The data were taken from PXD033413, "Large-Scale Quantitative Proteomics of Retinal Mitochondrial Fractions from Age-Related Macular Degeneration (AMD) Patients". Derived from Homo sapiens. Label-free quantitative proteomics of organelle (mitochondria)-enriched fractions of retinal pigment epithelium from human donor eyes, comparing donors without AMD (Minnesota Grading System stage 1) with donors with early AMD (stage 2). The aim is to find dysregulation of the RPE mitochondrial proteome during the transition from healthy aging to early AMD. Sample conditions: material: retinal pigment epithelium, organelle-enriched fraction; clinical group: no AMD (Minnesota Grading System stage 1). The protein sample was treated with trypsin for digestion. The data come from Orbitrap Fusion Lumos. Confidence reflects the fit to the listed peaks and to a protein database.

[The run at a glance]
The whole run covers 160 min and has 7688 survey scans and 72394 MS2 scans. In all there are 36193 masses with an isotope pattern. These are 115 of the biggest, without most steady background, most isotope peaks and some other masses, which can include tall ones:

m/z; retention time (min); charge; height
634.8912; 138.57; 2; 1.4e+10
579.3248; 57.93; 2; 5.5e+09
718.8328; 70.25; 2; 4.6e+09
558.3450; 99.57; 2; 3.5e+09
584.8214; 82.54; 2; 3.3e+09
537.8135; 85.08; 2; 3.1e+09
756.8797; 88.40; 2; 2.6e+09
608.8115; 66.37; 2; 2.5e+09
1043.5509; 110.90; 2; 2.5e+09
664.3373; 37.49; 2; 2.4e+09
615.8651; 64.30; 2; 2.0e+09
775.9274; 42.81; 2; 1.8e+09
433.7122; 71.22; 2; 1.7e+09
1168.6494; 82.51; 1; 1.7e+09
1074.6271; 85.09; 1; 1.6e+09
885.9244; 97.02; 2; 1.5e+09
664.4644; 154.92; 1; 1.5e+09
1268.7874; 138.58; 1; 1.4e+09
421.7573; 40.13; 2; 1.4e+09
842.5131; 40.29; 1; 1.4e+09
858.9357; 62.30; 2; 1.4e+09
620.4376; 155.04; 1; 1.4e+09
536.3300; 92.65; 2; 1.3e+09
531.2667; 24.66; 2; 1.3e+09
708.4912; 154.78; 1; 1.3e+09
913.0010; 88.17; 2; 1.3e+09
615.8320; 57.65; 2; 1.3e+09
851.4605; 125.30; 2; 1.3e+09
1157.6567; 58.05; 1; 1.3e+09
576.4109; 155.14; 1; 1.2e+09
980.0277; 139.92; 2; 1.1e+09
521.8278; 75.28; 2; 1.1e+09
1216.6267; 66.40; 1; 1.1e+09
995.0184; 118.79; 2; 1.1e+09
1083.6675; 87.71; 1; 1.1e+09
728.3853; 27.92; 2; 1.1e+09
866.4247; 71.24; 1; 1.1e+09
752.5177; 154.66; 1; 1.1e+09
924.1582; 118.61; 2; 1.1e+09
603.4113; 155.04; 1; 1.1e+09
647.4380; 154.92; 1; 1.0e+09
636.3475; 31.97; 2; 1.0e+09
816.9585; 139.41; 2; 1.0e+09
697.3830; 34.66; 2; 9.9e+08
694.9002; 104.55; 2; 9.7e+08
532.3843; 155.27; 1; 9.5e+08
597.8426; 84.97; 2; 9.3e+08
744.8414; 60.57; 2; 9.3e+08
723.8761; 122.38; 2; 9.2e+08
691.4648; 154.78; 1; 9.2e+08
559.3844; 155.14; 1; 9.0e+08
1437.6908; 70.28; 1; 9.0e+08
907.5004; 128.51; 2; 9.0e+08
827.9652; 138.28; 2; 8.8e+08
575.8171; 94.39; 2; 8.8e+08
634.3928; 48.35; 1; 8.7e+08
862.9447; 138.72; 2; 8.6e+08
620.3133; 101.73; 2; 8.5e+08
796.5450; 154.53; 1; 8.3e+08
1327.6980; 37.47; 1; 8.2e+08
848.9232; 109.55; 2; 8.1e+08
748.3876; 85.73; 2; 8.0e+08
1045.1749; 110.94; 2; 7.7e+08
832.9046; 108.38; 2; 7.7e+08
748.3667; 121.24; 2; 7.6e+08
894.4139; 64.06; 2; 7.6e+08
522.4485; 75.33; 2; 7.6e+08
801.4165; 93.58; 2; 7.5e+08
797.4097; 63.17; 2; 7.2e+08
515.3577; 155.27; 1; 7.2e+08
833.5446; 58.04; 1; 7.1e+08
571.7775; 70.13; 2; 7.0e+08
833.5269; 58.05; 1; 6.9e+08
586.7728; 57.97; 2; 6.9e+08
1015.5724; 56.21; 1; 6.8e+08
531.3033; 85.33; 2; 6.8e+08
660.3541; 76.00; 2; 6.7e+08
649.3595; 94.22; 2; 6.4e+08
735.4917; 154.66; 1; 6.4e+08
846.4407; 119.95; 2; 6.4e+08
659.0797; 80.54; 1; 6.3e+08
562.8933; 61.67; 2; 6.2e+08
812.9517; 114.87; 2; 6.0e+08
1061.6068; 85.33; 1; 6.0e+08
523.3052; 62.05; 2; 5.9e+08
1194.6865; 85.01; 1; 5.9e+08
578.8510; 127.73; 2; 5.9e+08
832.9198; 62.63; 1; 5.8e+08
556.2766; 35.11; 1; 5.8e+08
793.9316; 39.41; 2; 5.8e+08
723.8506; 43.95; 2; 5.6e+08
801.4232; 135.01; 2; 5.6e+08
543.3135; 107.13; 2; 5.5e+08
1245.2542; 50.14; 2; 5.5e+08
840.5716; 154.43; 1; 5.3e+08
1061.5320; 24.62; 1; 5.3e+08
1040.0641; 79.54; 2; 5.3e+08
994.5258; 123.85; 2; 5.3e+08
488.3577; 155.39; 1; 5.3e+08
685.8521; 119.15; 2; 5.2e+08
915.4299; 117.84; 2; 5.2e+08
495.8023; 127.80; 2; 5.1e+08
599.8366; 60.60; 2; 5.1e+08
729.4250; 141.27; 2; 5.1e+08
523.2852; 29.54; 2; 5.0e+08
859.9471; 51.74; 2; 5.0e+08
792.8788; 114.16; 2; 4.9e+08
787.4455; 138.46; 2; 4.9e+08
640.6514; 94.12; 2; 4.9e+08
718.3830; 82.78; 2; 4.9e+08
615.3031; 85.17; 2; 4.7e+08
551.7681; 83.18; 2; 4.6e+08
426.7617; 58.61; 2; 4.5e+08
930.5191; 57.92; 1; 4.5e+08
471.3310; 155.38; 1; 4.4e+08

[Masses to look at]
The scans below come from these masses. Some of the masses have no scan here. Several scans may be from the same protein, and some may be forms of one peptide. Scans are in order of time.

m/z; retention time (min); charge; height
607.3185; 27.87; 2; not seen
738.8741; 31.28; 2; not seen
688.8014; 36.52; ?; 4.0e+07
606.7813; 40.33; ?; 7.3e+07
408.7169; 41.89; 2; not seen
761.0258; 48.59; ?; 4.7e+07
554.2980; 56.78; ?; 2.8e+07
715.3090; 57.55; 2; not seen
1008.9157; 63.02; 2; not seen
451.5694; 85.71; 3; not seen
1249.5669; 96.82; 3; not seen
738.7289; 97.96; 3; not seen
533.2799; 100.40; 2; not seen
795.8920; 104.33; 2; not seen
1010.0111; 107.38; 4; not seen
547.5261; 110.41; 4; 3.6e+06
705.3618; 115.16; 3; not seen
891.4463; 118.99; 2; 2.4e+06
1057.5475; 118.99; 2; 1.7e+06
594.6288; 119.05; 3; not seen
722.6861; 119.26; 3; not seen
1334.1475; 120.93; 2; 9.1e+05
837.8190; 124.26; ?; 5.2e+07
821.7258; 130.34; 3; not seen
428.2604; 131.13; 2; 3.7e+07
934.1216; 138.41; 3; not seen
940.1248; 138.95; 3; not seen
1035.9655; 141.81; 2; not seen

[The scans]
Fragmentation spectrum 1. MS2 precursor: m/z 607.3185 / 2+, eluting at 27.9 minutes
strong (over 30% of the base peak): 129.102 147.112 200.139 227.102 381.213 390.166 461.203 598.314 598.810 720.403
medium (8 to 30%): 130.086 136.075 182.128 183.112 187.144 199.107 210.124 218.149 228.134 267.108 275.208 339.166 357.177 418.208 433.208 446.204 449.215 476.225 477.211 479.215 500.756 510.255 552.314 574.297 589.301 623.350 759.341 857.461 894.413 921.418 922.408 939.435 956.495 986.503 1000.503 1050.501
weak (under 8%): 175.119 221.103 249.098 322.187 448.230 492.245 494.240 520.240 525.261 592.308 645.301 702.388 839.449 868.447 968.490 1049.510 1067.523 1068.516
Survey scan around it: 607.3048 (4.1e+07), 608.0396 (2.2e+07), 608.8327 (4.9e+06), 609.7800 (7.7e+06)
Proposed peptide: QVEHPAGGYKK
Conf.: near certain, 99%
Next best: n/a
Source protein: Retinoid isomerohydrolase (RPE65, Q16518)
Fragment matches: 129.102 (y1-H2O) | 130.086 (y1-NH3) | 136.075 (imm. Y) | 147.112 (y1) | 200.139 (a2) | 210.124 (b2-H2O) | 228.134 (b2) | 249.098 (internal-EH-H2O) | 267.108 (internal-EH) | 275.208 (y2) | 339.166 (b3-H2O) | 357.177 (b3) | 446.204 (internal-PAGGY) | 476.225 (b4-H2O) | 477.211 (b4-NH3) | 494.240 (b4) | 525.261 (b10-H2O²⁺) | 552.314 (y5) | 574.297 (internal-PAGGYK) | 598.314 (parent-H2O²⁺) | 598.810 (parent-NH3²⁺) | 623.350 (y6) | 645.301 (b6-NH3) | 720.403 (y7) | 759.341 (b8-NH3) | 857.461 (y8) | 921.418 (b9-H2O) | 922.408 (b9-NH3) | 939.435 (b9) | 968.490 (y9-H2O) | 986.503 (y9) | 1049.510 (b10-H2O) | 1050.501 (b10-NH3) | 1067.523 (b10)

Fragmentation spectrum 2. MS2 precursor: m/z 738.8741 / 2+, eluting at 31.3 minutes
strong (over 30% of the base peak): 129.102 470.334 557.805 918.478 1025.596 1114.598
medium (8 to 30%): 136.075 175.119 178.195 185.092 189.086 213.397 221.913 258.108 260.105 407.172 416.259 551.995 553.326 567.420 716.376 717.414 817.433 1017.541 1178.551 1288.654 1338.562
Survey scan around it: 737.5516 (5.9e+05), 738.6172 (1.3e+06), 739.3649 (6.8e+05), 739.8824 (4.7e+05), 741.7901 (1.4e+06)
Proposed peptide: STSSPVTTYHLQR
Conf.: near certain, 99%
Next best: n/a
Source protein: KICSTOR complex protein SZT2 (SZT2, Q5T011)
Fragment matches: 136.075 (imm. Y) | 175.119 (y1) | 185.092 (internal-SP) | 189.086 (b2) | 258.108 (b3-H2O) | 416.259 (y3) | 553.326 (y4) | 557.805 (y9²⁺) | 716.376 (y5) | 817.433 (y6) | 918.478 (y7) | 1017.541 (y8) | 1114.598 (y9) | 1288.654 (y11)

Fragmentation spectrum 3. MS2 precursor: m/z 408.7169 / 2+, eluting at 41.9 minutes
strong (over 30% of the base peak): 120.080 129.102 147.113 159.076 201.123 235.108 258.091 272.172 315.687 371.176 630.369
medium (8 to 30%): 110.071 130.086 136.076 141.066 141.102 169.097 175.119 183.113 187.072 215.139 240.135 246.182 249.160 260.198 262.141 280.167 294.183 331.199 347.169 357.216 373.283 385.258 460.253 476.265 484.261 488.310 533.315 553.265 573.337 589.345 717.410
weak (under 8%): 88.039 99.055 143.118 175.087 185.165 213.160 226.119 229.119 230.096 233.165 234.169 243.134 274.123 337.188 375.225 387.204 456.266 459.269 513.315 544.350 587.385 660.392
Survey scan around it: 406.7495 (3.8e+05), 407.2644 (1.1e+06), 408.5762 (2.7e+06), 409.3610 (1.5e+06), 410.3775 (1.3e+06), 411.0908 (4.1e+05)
Proposed peptide: DAPC[Carbamidomethyl]LLK
Conf.: near certain, 99%
Next best: n/a
Source protein: Protein OS-9 (OS9, Q13438)
Fragment matches: 88.039 (a1) | 129.102 (y1-H2O) | 130.086 (y1-NH3) | 147.113 (y1) | 159.076 (a2) | 187.072 (b2) | 260.198 (y2) | 315.687 (y5²⁺) | 371.176 (internal-PC[Carbamidomethyl]L) | 373.283 (y3) | 484.261 (internal-PC[Carbamidomethyl]LL) | 533.315 (y4) | 630.369 (y5)

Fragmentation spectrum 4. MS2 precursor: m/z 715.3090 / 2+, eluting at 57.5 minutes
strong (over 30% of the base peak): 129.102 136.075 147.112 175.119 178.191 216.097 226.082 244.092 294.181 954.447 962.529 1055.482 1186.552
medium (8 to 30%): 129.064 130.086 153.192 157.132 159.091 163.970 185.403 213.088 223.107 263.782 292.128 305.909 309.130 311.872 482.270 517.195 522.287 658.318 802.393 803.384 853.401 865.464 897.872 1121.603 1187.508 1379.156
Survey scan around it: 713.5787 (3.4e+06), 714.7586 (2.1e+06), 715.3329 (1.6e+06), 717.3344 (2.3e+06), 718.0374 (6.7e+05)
Proposed peptide: NEMTTTDDLDFK
Conf.: near certain, 99%
Next best: n/a
Source protein: Inactive carboxypeptidase-like protein X2 (CPXM2, Q8N436)
Fragment matches: 129.102 (y1-H2O) | 130.086 (y1-NH3) | 147.112 (y1) | 216.097 (a2) | 226.082 (b2-H2O) | 244.092 (b2) | 294.181 (y2) | 522.287 (y4) | 853.401 (y7) | 954.447 (y8) | 1055.482 (y9) | 1186.552 (y10)

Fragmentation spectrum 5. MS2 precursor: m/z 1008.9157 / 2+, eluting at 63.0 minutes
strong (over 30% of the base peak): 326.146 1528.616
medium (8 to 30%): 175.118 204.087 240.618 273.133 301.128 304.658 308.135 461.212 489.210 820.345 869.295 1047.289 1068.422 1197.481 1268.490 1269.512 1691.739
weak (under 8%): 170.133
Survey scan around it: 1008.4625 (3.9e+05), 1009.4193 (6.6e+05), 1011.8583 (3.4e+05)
Proposed peptide: TSHYPYAEEVMQMC[Carbamidomethyl]DR
Conf.: very likely, 90%
Next best: n/a
Source protein: Beta-glucuronidase (GUSB, P08236)
Fragment matches: 175.118 (y1) | 273.133 (internal-HY-CO) | 301.128 (internal-HY) | 308.135 (b3-H2O) | 326.146 (b3) | 461.212 (a4) | 489.210 (b4) | 1068.422 (y8) | 1197.481 (y9) | 1268.490 (y10) | 1528.616 (y12)

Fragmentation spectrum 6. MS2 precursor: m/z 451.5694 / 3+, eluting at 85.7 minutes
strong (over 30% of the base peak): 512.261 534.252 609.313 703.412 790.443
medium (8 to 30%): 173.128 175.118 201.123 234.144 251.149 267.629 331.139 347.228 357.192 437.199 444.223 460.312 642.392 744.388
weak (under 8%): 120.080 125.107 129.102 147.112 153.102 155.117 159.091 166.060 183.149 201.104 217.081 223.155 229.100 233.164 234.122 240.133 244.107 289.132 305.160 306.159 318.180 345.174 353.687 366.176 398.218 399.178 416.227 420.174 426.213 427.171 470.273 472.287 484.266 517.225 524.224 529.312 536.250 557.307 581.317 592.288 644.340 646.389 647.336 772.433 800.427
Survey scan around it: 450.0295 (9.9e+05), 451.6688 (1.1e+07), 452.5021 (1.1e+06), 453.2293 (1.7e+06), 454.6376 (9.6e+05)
Proposed peptide: IHFNPPLPMMR
Conf.: near certain, 99%
Next best: n/a
Source protein: Amine oxidase [flavin-containing] B (MAOB, P27338)
Fragment matches: 120.080 (imm. F) | 175.118 (y1) | 201.104 (internal-PM-CO) | 223.155 (a2) | 229.100 (internal-PM) | 251.149 (b2) | 267.629 (y4²⁺) | 289.132 (y2-NH3) | 305.160 (b5²⁺) | 306.159 (y2) | 345.174 (b6-NH3²⁺) | 353.687 (b6²⁺) | 398.218 (b3) | 399.178 (internal-HFN) | 420.174 (y3-NH3) | 437.199 (y3) | 484.266 (a4) | 512.261 (b4) | 517.225 (y4-NH3) | 534.252 (y4) | 581.317 (a5) | 592.288 (b5-NH3) | 609.313 (b5) | 647.336 (y5) | 744.388 (y6)

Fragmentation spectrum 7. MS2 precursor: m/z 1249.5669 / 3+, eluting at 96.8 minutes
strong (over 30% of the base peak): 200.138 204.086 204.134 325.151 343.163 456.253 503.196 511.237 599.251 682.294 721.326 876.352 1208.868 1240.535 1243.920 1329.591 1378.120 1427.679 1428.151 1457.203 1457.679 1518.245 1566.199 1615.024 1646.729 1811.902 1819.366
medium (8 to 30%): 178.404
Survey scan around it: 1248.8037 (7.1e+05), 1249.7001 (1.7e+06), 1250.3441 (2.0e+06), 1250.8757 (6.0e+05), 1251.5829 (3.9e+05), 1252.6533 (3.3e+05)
Proposed peptide: QVDLC[Carbamidomethyl]NYVSVNGATAHPHIENDGTVYN[Ammonia-loss]IGNC[Carbamidomethyl]FGK
Conf.: long shot, 15%
Next best: QVDLC[Carbamidomethyl]NYVSVNGATAHPHIEN[Ammonia-loss]DGTVYNIGNC[Carbamidomethyl]FGK [long shot, 10%]; QVDLC[Carbamidomethyl]NYVSVN[Ammonia-loss]GATAHPHIENDGTVYNIGNC[Carbamidomethyl]FGK [long shot, 10%]
Positional isomers that this scan does not fully resolve.
Source protein: Retinoid isomerohydrolase (RPE65, Q16518), if the peptide is right
Fragment matches under the best match: 200.138 (a2) | 204.134 (y2) | 325.151 (b3-H2O) | 343.163 (b3) | 456.253 (b4) | 511.237 (y4) | 599.251 (b5-NH3) | 682.294 (y6) | 876.352 (b7-NH3) | 1378.120 (y26²⁺) | 1427.679 (y27²⁺) | 1428.151 (b26²⁺) | 1566.199 (y29²⁺)

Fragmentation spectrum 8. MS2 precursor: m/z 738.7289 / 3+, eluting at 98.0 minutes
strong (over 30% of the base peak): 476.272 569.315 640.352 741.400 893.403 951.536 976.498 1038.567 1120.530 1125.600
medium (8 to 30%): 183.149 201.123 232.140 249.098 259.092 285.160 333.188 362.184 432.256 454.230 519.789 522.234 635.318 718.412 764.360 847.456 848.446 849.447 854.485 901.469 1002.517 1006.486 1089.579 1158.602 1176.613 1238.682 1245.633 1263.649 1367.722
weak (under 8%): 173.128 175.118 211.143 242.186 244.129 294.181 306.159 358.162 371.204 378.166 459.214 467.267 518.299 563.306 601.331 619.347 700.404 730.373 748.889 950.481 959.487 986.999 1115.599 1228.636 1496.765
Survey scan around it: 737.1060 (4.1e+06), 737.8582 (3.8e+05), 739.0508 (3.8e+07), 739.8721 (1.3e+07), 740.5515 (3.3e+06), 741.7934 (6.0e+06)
Proposed peptide: KLFETVEELSSPLTAHVTGR
Conf.: near certain, 99%
Next best: n/a
Source protein: Retinoid isomerohydrolase (RPE65, Q16518)
Fragment matches: 173.128 (internal-TV-CO) | 175.118 (y1) | 183.149 (internal-PL-CO) | 201.123 (internal-TV) | 211.143 (internal-PL) | 232.140 (y2) | 242.186 (b2) | 259.092 (internal-EE) | 285.160 (y5²⁺) | 333.188 (y3) | 358.162 (internal-VEE) | 371.204 (y7²⁺) | 378.166 (internal-FET) | 432.256 (y4) | 467.267 (y9-H2O²⁺) | 476.272 (y9²⁺) | 518.299 (b4) | 519.789 (y10²⁺) | 563.306 (y11²⁺) | 569.315 (y5) | 601.331 (b5-H2O) | 619.347 (b5) | 640.352 (y6) | 700.404 (b6-H2O) | 718.412 (b6) | 741.400 (y7) | 748.889 (y14²⁺) | 847.456 (b7) | 854.485 (y8) | 951.536 (y9) | 976.498 (b8) | 986.999 (y18²⁺) | 1038.567 (y10) | 1089.579 (b9) | 1125.600 (y11) | 1158.602 (b10-H2O) | 1176.613 (b10) | 1238.682 (y12) | 1245.633 (b11-H2O) | 1263.649 (b11) | 1367.722 (y13) | 1496.765 (y14)

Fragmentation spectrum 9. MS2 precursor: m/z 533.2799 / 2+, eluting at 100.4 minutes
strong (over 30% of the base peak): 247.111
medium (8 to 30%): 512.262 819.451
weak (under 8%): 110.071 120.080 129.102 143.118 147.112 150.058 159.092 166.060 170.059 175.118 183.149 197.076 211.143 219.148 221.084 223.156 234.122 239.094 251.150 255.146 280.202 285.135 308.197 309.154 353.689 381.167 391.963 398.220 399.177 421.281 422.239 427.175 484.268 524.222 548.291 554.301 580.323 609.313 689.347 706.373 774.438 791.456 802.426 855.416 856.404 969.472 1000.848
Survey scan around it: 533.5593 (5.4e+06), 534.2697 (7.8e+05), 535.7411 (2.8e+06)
Against scan 6, the neutral mass is about 287.14 Da lighter. The peaks in common include that scan's b2, b3, b4, b5 and b6²⁺. Shifted by that mass: that scan's y3 to 150.058 (y1 here), y4 to 247.111 (y2 here).
Proposed peptide: IHFNPPLPM
Conf.: near certain, 99%
Next best: n/a
Source protein: Amine oxidase [flavin-containing] B (MAOB, P27338)
Fragment matches: 110.071 (imm. H) | 120.080 (imm. F) | 150.058 (y1) | 183.149 (internal-PL-CO) | 211.143 (internal-PL) | 223.156 (a2) | 247.111 (y2) | 251.150 (b2) | 285.135 (internal-HF) | 308.197 (internal-PPL) | 309.154 (internal-NPP) | 353.689 (b6²⁺) | 398.220 (b3) | 399.177 (internal-HFN) | 422.239 (internal-NPPL) | 484.268 (a4) | 512.262 (b4) | 554.301 (y5) | 609.313 (b5) | 689.347 (b6-NH3) | 706.373 (b6) | 791.456 (a7) | 802.426 (b7-NH3) | 819.451 (b7)

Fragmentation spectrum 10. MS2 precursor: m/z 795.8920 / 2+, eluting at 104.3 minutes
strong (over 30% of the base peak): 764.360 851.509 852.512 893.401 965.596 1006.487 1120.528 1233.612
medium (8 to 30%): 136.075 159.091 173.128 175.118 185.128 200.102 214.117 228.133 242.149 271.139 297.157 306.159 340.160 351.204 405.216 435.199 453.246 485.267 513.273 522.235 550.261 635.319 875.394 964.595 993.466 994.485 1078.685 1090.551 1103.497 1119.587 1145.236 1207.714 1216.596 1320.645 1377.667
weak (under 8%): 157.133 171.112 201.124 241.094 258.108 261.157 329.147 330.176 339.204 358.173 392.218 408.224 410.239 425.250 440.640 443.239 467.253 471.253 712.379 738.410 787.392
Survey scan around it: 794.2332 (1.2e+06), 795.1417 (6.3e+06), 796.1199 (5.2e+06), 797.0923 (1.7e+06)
Proposed peptide: GGVGSLNLEELSEMR
Conf.: near certain, 99%
Next best: n/a
Source protein: Protein OS-9 (OS9, Q13438)
Fragment matches: 173.128 (internal-SL-CO) | 175.118 (y1) | 201.124 (internal-SL) | 214.117 (b3) | 228.133 (internal-LN) | 271.139 (b4) | 306.159 (y2) | 330.176 (a5) | 340.160 (b5-H2O) | 358.173 (b5) | 435.199 (y3) | 453.246 (b6-H2O) | 471.253 (b6) | 522.235 (y4) | 635.319 (y5) | 764.360 (y6) | 875.394 (y7-H2O) | 893.401 (y7) | 1006.487 (y8) | 1103.497 (y9-NH3) | 1120.528 (y9) | 1216.596 (y10-NH3) | 1233.612 (y10) | 1320.645 (y11) | 1377.667 (y12)

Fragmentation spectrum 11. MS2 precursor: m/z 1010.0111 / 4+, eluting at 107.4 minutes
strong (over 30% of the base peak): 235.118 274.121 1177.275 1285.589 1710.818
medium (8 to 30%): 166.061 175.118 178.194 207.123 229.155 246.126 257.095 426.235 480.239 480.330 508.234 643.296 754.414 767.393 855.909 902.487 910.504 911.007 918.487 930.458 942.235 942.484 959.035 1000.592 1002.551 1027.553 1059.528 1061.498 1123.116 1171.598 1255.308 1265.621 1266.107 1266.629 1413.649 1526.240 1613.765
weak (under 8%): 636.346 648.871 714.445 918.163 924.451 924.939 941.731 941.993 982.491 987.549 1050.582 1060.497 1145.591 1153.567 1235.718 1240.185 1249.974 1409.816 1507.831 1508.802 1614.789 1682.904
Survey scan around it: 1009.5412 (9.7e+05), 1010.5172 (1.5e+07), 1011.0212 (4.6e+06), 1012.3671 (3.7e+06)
Proposed peptide: LC[Carbamidomethyl]PHPLLRPPPSAAPQAILC[Carbamidomethyl]HPSLQPEEYMAYVQR
Conf.: very likely, 90%
Next best: n/a
Source protein: Protein OS-9 (OS9, Q13438)
Fragment matches: 175.118 (y1) | 207.123 (internal-PH-CO) | 235.118 (internal-PH) | 246.126 (a2) | 274.121 (b2) | 426.235 (internal-PSLQ) | 480.239 (a4) | 480.330 (internal-PLLR) | 508.234 (b4) | 636.346 (y5) | 643.296 (y10²⁺) | 714.445 (internal-PHPLLR) | 754.414 (b14²⁺) | 767.393 (y6) | 855.909 (y14²⁺) | 902.487 (b17²⁺) | 918.163 (b25³⁺) | 924.451 (y15²⁺) | 930.458 (y7) | 941.731 (y33⁴⁺) | 959.035 (b18²⁺) | 987.549 (b8) | 1177.275 (y31³⁺) | 1255.308 (y33³⁺) | 1265.621 (y21²⁺) | 1285.589 (y10) | 1413.649 (y11) | 1507.831 (b14) | 1613.765 (y13) | 1710.818 (y14)

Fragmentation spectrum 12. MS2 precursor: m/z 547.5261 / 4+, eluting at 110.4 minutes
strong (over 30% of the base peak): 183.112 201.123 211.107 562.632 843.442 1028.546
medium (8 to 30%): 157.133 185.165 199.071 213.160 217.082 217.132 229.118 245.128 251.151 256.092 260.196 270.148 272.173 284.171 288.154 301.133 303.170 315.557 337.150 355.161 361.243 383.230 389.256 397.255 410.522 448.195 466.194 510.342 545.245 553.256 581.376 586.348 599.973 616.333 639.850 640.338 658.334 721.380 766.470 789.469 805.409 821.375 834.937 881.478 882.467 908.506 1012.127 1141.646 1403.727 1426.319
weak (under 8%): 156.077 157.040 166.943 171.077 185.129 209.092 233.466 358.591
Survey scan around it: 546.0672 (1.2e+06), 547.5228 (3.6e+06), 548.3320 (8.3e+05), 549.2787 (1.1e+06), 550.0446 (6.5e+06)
Proposed peptide: EVGSEPFYHLFDGQALLHK
Conf.: near certain, 99%
Next best: n/a
Source protein: Retinoid isomerohydrolase (RPE65, Q16518)
Fragment matches: 157.133 (internal-AL-CO) | 185.129 (internal-AL) | 199.071 (internal-SE-H2O) | 201.123 (a2) | 211.107 (b2-H2O) | 217.082 (internal-SE) | 217.132 (internal-PF-CO) | 229.118 (b2) | 245.128 (internal-PF) | 251.151 (internal-HL) | 284.171 (y2) | 355.161 (b4-H2O) | 397.255 (y3) | 448.195 (internal-FYH) | 510.342 (y4) | 562.632 (y14³⁺) | 581.376 (y5) | 639.850 (y11²⁺) | 658.334 (internal-PFYHL) | 721.380 (y12²⁺) | 766.470 (y7) | 834.937 (y14-NH3²⁺) | 843.442 (y14²⁺) | 881.478 (y8) | 1028.546 (y9) | 1141.646 (y10)

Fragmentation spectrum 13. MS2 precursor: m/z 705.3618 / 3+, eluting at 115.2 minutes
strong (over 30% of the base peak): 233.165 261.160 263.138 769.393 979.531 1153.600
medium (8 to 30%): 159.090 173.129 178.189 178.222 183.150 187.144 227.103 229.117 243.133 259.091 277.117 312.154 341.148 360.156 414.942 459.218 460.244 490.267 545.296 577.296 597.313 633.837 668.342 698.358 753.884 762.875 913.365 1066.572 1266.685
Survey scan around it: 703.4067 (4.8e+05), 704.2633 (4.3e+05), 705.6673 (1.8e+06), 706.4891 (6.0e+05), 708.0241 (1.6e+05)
Proposed peptide: LFETVEELSSPLTAHVT[Formyl]GR
Conf.: very likely, 85%
Next best: n/a
Source protein: Retinoid isomerohydrolase (RPE65, Q16518)
Fragment matches: 229.117 (internal-VE) | 233.165 (a2) | 243.133 (internal-EL) | 259.091 (internal-EE) | 261.160 (b2) | 277.117 (internal-FE) | 460.244 (y4) | 490.267 (y9²⁺) | 577.296 (y11²⁺) | 597.313 (y5) | 633.837 (y12²⁺) | 668.342 (y6) | 698.358 (y13²⁺) | 753.884 (y14-H2O²⁺) | 762.875 (y14²⁺) | 769.393 (y7) | 979.531 (y9) | 1066.572 (y10) | 1153.600 (y11) | 1266.685 (y12)

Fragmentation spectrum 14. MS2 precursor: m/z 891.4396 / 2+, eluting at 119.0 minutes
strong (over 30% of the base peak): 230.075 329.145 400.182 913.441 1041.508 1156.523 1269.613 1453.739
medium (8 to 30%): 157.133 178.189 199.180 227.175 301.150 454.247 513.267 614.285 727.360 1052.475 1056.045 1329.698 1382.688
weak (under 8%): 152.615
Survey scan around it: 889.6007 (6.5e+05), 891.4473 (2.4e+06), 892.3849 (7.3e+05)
Proposed peptide: DGGVAIIDQWIC[Carbamidomethyl]AHAR
Conf.: near certain, 99%
Next best: n/a
Source protein: GDP-fucose protein O-fucosyltransferase 2 (POFUT2, Q9Y2G5)
Fragment matches: 199.180 (internal-II-CO) | 227.175 (internal-II) | 230.075 (b3) | 301.150 (a4) | 329.145 (b4) | 400.182 (b5) | 454.247 (y4) | 513.267 (b6) | 614.285 (y5) | 727.360 (y6) | 913.441 (y7) | 1041.508 (y8) | 1156.523 (y9) | 1269.613 (y10) | 1382.688 (y11) | 1453.739 (y12)

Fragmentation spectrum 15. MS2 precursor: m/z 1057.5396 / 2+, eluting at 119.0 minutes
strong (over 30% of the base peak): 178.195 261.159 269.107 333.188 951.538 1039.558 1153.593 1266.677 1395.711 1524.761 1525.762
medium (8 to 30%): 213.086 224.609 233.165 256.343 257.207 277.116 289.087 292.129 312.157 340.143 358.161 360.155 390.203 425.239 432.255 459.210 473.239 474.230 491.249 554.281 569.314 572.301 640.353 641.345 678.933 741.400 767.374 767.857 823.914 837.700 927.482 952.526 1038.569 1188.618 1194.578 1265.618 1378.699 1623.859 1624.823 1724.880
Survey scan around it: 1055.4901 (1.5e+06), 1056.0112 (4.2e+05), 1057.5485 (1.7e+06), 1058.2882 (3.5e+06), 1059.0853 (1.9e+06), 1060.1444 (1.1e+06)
The same neutral mass as scan 13, at another charge, but 4 min later. A modification may sit on another residue here, which would move the fragments between the two sites. Shared peaks include scan 13's b2, y11 and y12.
Proposed peptide: LFETVEELS[Formyl]SPLTAHVTGR
Conf.: very likely, 90%
Next best: n/a
Source protein: Retinoid isomerohydrolase (RPE65, Q16518)
Fragment matches: 233.165 (a2) | 261.159 (b2) | 277.116 (internal-FE) | 333.188 (y3) | 358.161 (internal-VEE) | 390.203 (b3) | 432.255 (y4) | 459.210 (internal-ETVE) | 473.239 (b4-H2O) | 491.249 (b4) | 569.314 (y5) | 572.301 (b5-H2O) | 640.353 (y6) | 741.400 (y7) | 951.538 (y9) | 1038.569 (y10) | 1153.593 (y11) | 1266.677 (y12) | 1378.699 (y13-NH3) | 1395.711 (y13) | 1524.761 (y14) | 1525.762 (y14 isotope) | 1724.880 (y16)

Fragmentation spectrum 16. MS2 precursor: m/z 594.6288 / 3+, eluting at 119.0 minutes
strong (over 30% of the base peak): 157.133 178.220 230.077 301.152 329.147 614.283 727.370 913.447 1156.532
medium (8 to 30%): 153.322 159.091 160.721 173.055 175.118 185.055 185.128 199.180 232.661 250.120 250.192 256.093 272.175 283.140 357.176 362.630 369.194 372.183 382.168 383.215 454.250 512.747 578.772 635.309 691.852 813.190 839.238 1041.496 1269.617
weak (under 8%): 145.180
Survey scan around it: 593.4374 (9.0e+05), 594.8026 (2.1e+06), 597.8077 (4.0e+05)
The same neutral mass as scan 14, at another charge and at about the same time. The peaks in common include that scan's b4, y4, y5, y6, y7, y8, y9 and y10.
Proposed peptide: DGGVAIIDQWIC[Carbamidomethyl]AHAR
Conf.: near certain, 99%
Next best: n/a
Source protein: GDP-fucose protein O-fucosyltransferase 2 (POFUT2, Q9Y2G5)
Fragment matches: 157.133 (internal-AI-CO) | 159.091 (imm. W) | 173.055 (b2) | 175.118 (y1) | 185.128 (internal-AI) | 230.077 (b3) | 301.152 (a4) | 329.147 (b4) | 357.176 (internal-IDQ) | 382.168 (b5-H2O) | 383.215 (y3) | 454.250 (y4) | 512.747 (y8-NH3²⁺) | 578.772 (y9²⁺) | 614.283 (y5) | 635.309 (y10²⁺) | 691.852 (y11²⁺) | 727.370 (y6) | 913.447 (y7) | 1041.496 (y8) | 1156.532 (y9) | 1269.617 (y10)

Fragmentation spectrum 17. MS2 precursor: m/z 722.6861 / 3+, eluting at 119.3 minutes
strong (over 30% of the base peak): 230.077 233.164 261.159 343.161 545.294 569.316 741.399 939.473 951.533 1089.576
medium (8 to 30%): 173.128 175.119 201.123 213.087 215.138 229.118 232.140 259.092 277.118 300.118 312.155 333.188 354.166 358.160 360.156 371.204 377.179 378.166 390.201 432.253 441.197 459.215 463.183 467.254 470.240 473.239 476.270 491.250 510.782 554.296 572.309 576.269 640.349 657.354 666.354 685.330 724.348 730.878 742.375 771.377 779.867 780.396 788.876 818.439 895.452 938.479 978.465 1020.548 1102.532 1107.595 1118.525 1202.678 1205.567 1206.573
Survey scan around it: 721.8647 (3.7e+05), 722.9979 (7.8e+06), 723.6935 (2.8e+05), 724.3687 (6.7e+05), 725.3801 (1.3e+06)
Relative to scan 8, the neutral mass is about 48.13 Da lighter. Recurring here: that scan's y3, y4, y5, y6, y7, y7²⁺, y9 and y9²⁺.
Proposed peptide: LFETVEELSS[Phospho]PLTAHVTGR
Conf.: near certain, 99%
Next best: n/a
Source protein: Retinoid isomerohydrolase (RPE65, Q16518)
Fragment matches: 173.128 (internal-TV-CO) | 175.119 (y1) | 201.123 (internal-TV) | 215.138 (internal-LT) | 229.118 (internal-VE) | 232.140 (y2) | 233.164 (a2) | 259.092 (internal-EE) | 261.159 (b2) | 277.118 (internal-FE) | 333.188 (y3) | 358.160 (internal-VEE) | 360.156 (internal-FET-H2O) | 371.204 (y7²⁺) | 378.166 (internal-FET) | 390.201 (b3) | 432.253 (y4) | 473.239 (b4-H2O) | 476.270 (y9²⁺) | 491.250 (b4) | 510.782 (y10-H3PO4²⁺) | 554.296 (y11-H3PO4²⁺) | 569.316 (y5) | 572.309 (b5-H2O) | 640.349 (y6) | 724.348 (y13²⁺) | 741.399 (y7) | 779.867 (y14-H2O²⁺) | 788.876 (y14²⁺) | 951.533 (y9) | 1020.548 (y10-H3PO4) | 1107.595 (y11-H3PO4) | 1118.525 (y10) | 1205.567 (y11) | 1206.573 (y11 isotope)

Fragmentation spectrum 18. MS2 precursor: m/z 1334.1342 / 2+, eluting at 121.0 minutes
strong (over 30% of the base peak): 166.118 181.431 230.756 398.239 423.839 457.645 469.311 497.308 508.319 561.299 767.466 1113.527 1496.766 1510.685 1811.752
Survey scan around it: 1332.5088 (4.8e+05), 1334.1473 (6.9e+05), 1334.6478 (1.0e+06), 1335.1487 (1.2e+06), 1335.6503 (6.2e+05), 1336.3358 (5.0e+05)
Proposed peptide: ALVNVYPVGEDYYAC[Carbamidomethyl]TETNFITK
Conf.: very likely, 90%
Next best: n/a
Source protein: Retinoid isomerohydrolase (RPE65, Q16518)
Fragment matches: 398.239 (b4) | 469.311 (a5) | 497.308 (b5) | 508.319 (y4) | 1113.527 (y9) | 1510.685 (y12) | 1811.752 (y15)

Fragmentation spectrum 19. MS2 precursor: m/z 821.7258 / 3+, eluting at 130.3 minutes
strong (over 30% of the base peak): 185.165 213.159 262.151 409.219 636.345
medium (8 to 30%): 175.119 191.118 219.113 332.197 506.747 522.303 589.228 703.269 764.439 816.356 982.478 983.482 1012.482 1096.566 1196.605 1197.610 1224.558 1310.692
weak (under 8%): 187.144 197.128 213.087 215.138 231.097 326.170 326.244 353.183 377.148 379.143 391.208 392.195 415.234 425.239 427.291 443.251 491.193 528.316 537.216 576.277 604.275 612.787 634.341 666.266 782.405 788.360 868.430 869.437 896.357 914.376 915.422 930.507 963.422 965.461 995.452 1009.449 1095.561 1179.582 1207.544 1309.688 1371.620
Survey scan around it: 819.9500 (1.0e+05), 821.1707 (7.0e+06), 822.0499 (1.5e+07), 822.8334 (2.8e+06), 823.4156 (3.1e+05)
Proposed peptide: IVITEFGTC[Carbamidomethyl]AFPDPC[Trioxidation]KNIFSR
Conf.: very likely, 85%
Next best: n/a
Source protein: Retinoid isomerohydrolase (RPE65, Q16518)
Fragment matches: 175.119 (y1) | 185.165 (a2) | 187.144 (internal-IT-CO) | 191.118 (internal-AF-CO) | 197.128 (internal-IT-H2O) | 213.087 (internal-PD) | 213.159 (b2) | 215.138 (internal-IT) | 219.113 (internal-AF) | 231.097 (internal-TE) | 262.151 (y2) | 326.244 (b3) | 377.148 (internal-PC[Trioxidation]K) | 379.143 (internal-C[Carbamidomethyl]AF) | 391.208 (y3-H2O) | 392.195 (y3-NH3) | 409.219 (y3) | 427.291 (b4) | 443.251 (internal-VITE) | 491.193 (internal-PC[Trioxidation]KN) | 506.747 (y8²⁺) | 522.303 (y4) | 589.228 (internal-PDPC[Trioxidation]K) | 604.275 (y10-NH3²⁺) | 612.787 (y10²⁺) | 636.345 (y5) | 703.269 (internal-PDPC[Trioxidation]KN) | 764.439 (y6) | 995.452 (y8-NH3) | 1012.482 (y8) | 1207.544 (y10-NH3) | 1224.558 (y10)

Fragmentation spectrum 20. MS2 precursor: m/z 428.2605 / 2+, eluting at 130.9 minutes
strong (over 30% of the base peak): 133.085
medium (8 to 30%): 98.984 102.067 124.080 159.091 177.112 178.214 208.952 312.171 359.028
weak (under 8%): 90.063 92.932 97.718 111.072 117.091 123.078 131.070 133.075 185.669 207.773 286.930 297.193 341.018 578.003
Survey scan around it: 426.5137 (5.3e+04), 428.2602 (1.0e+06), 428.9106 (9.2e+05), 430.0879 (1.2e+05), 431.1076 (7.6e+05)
Proposed peptide: not identified

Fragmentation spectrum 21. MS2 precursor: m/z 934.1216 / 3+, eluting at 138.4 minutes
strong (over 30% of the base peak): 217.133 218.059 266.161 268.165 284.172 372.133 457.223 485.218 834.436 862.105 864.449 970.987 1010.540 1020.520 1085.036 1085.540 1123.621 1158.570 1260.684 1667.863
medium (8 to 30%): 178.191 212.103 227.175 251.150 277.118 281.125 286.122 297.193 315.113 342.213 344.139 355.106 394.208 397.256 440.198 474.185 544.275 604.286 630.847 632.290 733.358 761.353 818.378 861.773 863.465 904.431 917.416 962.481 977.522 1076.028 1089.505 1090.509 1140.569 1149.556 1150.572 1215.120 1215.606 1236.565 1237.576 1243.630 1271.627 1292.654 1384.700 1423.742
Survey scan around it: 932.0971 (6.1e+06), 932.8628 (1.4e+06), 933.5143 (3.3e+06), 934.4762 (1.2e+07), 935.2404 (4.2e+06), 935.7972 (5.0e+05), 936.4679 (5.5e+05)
Compared with scan 12, the neutral mass is about 613.27 Da heavier. The peaks in common include scan 12's y2 and y3. Moved by the same mass: scan 12's y4 to 1123.621 (y10 here).
Proposed peptide: C[Carbamidomethyl]GPGLFEVGSEPFYHLFD[Dehydrated]GQALLHK
Conf.: likely, 80%
Next best: n/a
Source protein: Retinoid isomerohydrolase (RPE65, Q16518), if the peptide is right
Fragment matches: 212.103 (internal-GPG) | 218.059 (b2) | 227.175 (internal-LL) | 251.150 (internal-HL) | 266.161 (y2-H2O) | 268.165 (internal-PGL) | 277.118 (internal-FE) | 284.172 (y2) | 315.113 (b3) | 344.139 (a4) | 372.133 (b4) | 397.256 (y3) | 457.223 (a5) | 485.218 (b5) | 544.275 (internal-PGLFE) | 630.847 (y11²⁺) | 632.290 (b6) | 834.436 (y14²⁺) | 861.773 (y23³⁺) | 862.105 (y23³⁺ isotope) | 863.465 (y8) | 917.416 (b9) | 962.481 (y17-NH3²⁺) | 970.987 (y17²⁺) | 1010.540 (y9) | 1020.520 (y18²⁺) | 1076.028 (y19-H2O²⁺) | 1085.036 (y19²⁺) | 1085.540 (y19²⁺ isotope) | 1123.621 (y10) | 1149.556 (y20-H2O²⁺) | 1158.570 (y20²⁺) | 1215.120 (y21²⁺) | 1243.630 (y22²⁺) | 1260.684 (y11) | 1423.742 (y12) | 1667.863 (y14)

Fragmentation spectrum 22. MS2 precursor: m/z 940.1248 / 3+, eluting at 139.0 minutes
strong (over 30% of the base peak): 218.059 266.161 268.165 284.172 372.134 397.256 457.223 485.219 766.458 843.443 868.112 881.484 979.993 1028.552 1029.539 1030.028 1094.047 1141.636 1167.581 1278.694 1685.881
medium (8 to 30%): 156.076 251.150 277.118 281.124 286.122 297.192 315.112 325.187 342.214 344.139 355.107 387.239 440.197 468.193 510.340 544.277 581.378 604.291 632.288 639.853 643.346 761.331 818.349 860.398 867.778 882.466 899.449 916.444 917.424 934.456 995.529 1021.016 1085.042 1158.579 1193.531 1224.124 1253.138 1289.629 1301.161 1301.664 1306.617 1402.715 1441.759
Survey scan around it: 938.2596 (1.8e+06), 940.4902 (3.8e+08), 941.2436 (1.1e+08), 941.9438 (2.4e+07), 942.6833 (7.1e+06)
Relative to scan 12, this peptide measures about 631.28 Da heavier. Recurring here: that scan's y4, y5, y7, y8, y9, y10, y11²⁺ and y14²⁺. Moved by the same mass: that scan's b2 to 860.398 (b8 here).
Proposed peptide: C[Carbamidomethyl]GPGLFEVGSEPFYHLFDGQALLHK
Conf.: near certain, 99%
Next best: n/a
Source protein: Retinoid isomerohydrolase (RPE65, Q16518)
Fragment matches: 218.059 (b2) | 251.150 (internal-HL) | 266.161 (y2-H2O) | 268.165 (internal-PGL) | 277.118 (internal-FE) | 284.172 (y2) | 315.112 (b3) | 325.187 (internal-GPGL) | 344.139 (a4) | 372.134 (b4) | 397.256 (y3) | 457.223 (a5) | 485.219 (b5) | 510.340 (y4) | 544.277 (internal-PGLFE) | 581.378 (y5) | 604.291 (a6) | 632.288 (b6) | 639.853 (y11²⁺) | 643.346 (internal-PGLFEV) | 761.331 (b7) | 766.458 (y7) | 843.443 (y14²⁺) | 860.398 (b8) | 867.778 (y23³⁺) | 868.112 (y23³⁺ isotope) | 881.484 (y8) | 899.449 (y15-NH3²⁺) | 917.424 (b9) | 934.456 (parent-NH3³⁺) | 979.993 (y17²⁺) | 1021.016 (y18-NH3²⁺) | 1028.552 (y9) | 1085.042 (y19-H2O²⁺) | 1094.047 (y19²⁺) | 1141.636 (y10) | 1158.579 (y20-H2O²⁺) | 1167.581 (y20²⁺) | 1224.124 (y21²⁺) | 1278.694 (y11) | 1301.161 (y23²⁺) | 1301.664 (y23²⁺ isotope) | 1441.759 (y12) | 1685.881 (y14)

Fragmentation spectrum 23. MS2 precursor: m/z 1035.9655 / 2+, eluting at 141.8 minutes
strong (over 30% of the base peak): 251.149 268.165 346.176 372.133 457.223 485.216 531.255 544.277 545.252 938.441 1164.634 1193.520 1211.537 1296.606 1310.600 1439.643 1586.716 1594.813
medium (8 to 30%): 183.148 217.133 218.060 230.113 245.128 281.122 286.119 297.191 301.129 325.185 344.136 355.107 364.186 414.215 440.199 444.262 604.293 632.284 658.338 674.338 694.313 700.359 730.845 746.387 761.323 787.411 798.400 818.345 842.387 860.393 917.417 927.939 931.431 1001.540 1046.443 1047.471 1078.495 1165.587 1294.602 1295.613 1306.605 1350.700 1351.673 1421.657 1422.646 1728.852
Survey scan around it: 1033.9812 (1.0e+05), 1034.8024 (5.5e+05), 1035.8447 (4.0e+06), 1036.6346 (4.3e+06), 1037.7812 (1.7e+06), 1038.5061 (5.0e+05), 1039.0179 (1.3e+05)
Compared with scan 22, this peptide measures about 747.44 Da lighter. Recurring here: scan 22's b2, b4, b5, b6, b7, b8 and b9. Shifted by that mass: scan 22's y11 to 531.255 (y4 here), y12 to 694.313 (y5 here), y14 to 938.441 (y7 here).
Proposed peptide: C[Carbamidomethyl]GPGLFEVGSEPFYHLFD
Conf.: near certain, 99%
Next best: n/a
Source protein: Retinoid isomerohydrolase (RPE65, Q16518)
Fragment matches: 218.060 (b2) | 268.165 (internal-PGL) | 325.185 (internal-GPGL) | 344.136 (a4) | 372.133 (b4) | 414.215 (internal-YHL) | 457.223 (a5) | 485.216 (b5) | 531.255 (y4) | 544.277 (internal-PGLFE) | 545.252 (internal-PFYH) | 604.293 (a6) | 632.284 (b6) | 694.313 (y5) | 761.323 (b7) | 842.387 (b8-H2O) | 860.393 (b8) | 917.417 (b9) | 938.441 (y7) | 1193.520 (y10-H2O) | 1211.537 (y10) | 1310.600 (y11) | 1439.643 (y12) | 1586.716 (y13)

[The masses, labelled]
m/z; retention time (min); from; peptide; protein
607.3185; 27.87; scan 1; QVEHPAGGYKK; RPE65
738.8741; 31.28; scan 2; STSSPVTTYHLQR; SZT2
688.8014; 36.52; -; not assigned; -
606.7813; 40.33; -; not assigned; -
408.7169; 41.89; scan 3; DAPC[Carbamidomethyl]LLK; OS9
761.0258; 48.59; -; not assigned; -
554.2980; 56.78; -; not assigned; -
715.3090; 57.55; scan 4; NEMTTTDDLDFK; CPXM2
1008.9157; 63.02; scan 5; TSHYPYAEEVMQMC[Carbamidomethyl]DR; GUSB
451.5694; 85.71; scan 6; IHFNPPLPMMR; MAOB
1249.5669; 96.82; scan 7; QVDLC[Carbamidomethyl]NYVSVNGATAHPHIENDGTVYN[Ammonia-loss]IGNC[Carbamidomethyl]FGK (only a guess); RPE65, if the peptide is right
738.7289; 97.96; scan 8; KLFETVEELSSPLTAHVTGR; RPE65
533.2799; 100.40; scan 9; IHFNPPLPM; MAOB
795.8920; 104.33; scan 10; GGVGSLNLEELSEMR; OS9
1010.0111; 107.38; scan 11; LC[Carbamidomethyl]PHPLLRPPPSAAPQAILC[Carbamidomethyl]HPSLQPEEYMAYVQR; OS9
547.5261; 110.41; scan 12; EVGSEPFYHLFDGQALLHK; RPE65
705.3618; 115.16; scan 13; LFETVEELSSPLTAHVT[Formyl]GR; RPE65
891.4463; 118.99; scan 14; DGGVAIIDQWIC[Carbamidomethyl]AHAR; POFUT2
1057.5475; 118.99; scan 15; LFETVEELS[Formyl]SPLTAHVTGR; RPE65
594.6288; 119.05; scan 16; DGGVAIIDQWIC[Carbamidomethyl]AHAR; POFUT2
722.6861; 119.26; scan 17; LFETVEELSS[Phospho]PLTAHVTGR; RPE65
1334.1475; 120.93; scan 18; ALVNVYPVGEDYYAC[Carbamidomethyl]TETNFITK; RPE65
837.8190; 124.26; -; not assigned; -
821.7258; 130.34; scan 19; IVITEFGTC[Carbamidomethyl]AFPDPC[Trioxidation]KNIFSR; RPE65
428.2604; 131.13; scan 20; not assigned; -
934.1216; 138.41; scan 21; C[Carbamidomethyl]GPGLFEVGSEPFYHLFD[Dehydrated]GQALLHK (uncertain); RPE65, if the peptide is right
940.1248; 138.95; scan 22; C[Carbamidomethyl]GPGLFEVGSEPFYHLFDGQALLHK; RPE65
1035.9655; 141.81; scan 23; C[Carbamidomethyl]GPGLFEVGSEPFYHLFD; RPE65

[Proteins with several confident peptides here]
- Scans 1, 8, 12, 13, 15, 17, 18, 19, 22 and 23: 8 peptides of Retinoid isomerohydrolase (RPE65, Q16518). These scans cover residues 4-33, 45-69, 98-118 and 132-154 of its 533 residues. Scans 7 and 21 may belong here too.
- Scans 3, 10 and 11: 3 peptides of Protein OS-9 (OS9, Q13438). These scans cover residues 26-40, 107-113 and 227-261 of its 667 residues.
- Scans 6 and 9: 2 peptides of Amine oxidase [flavin-containing] B (MAOB, P27338). These scans cover residues 272-282 of its 520 residues.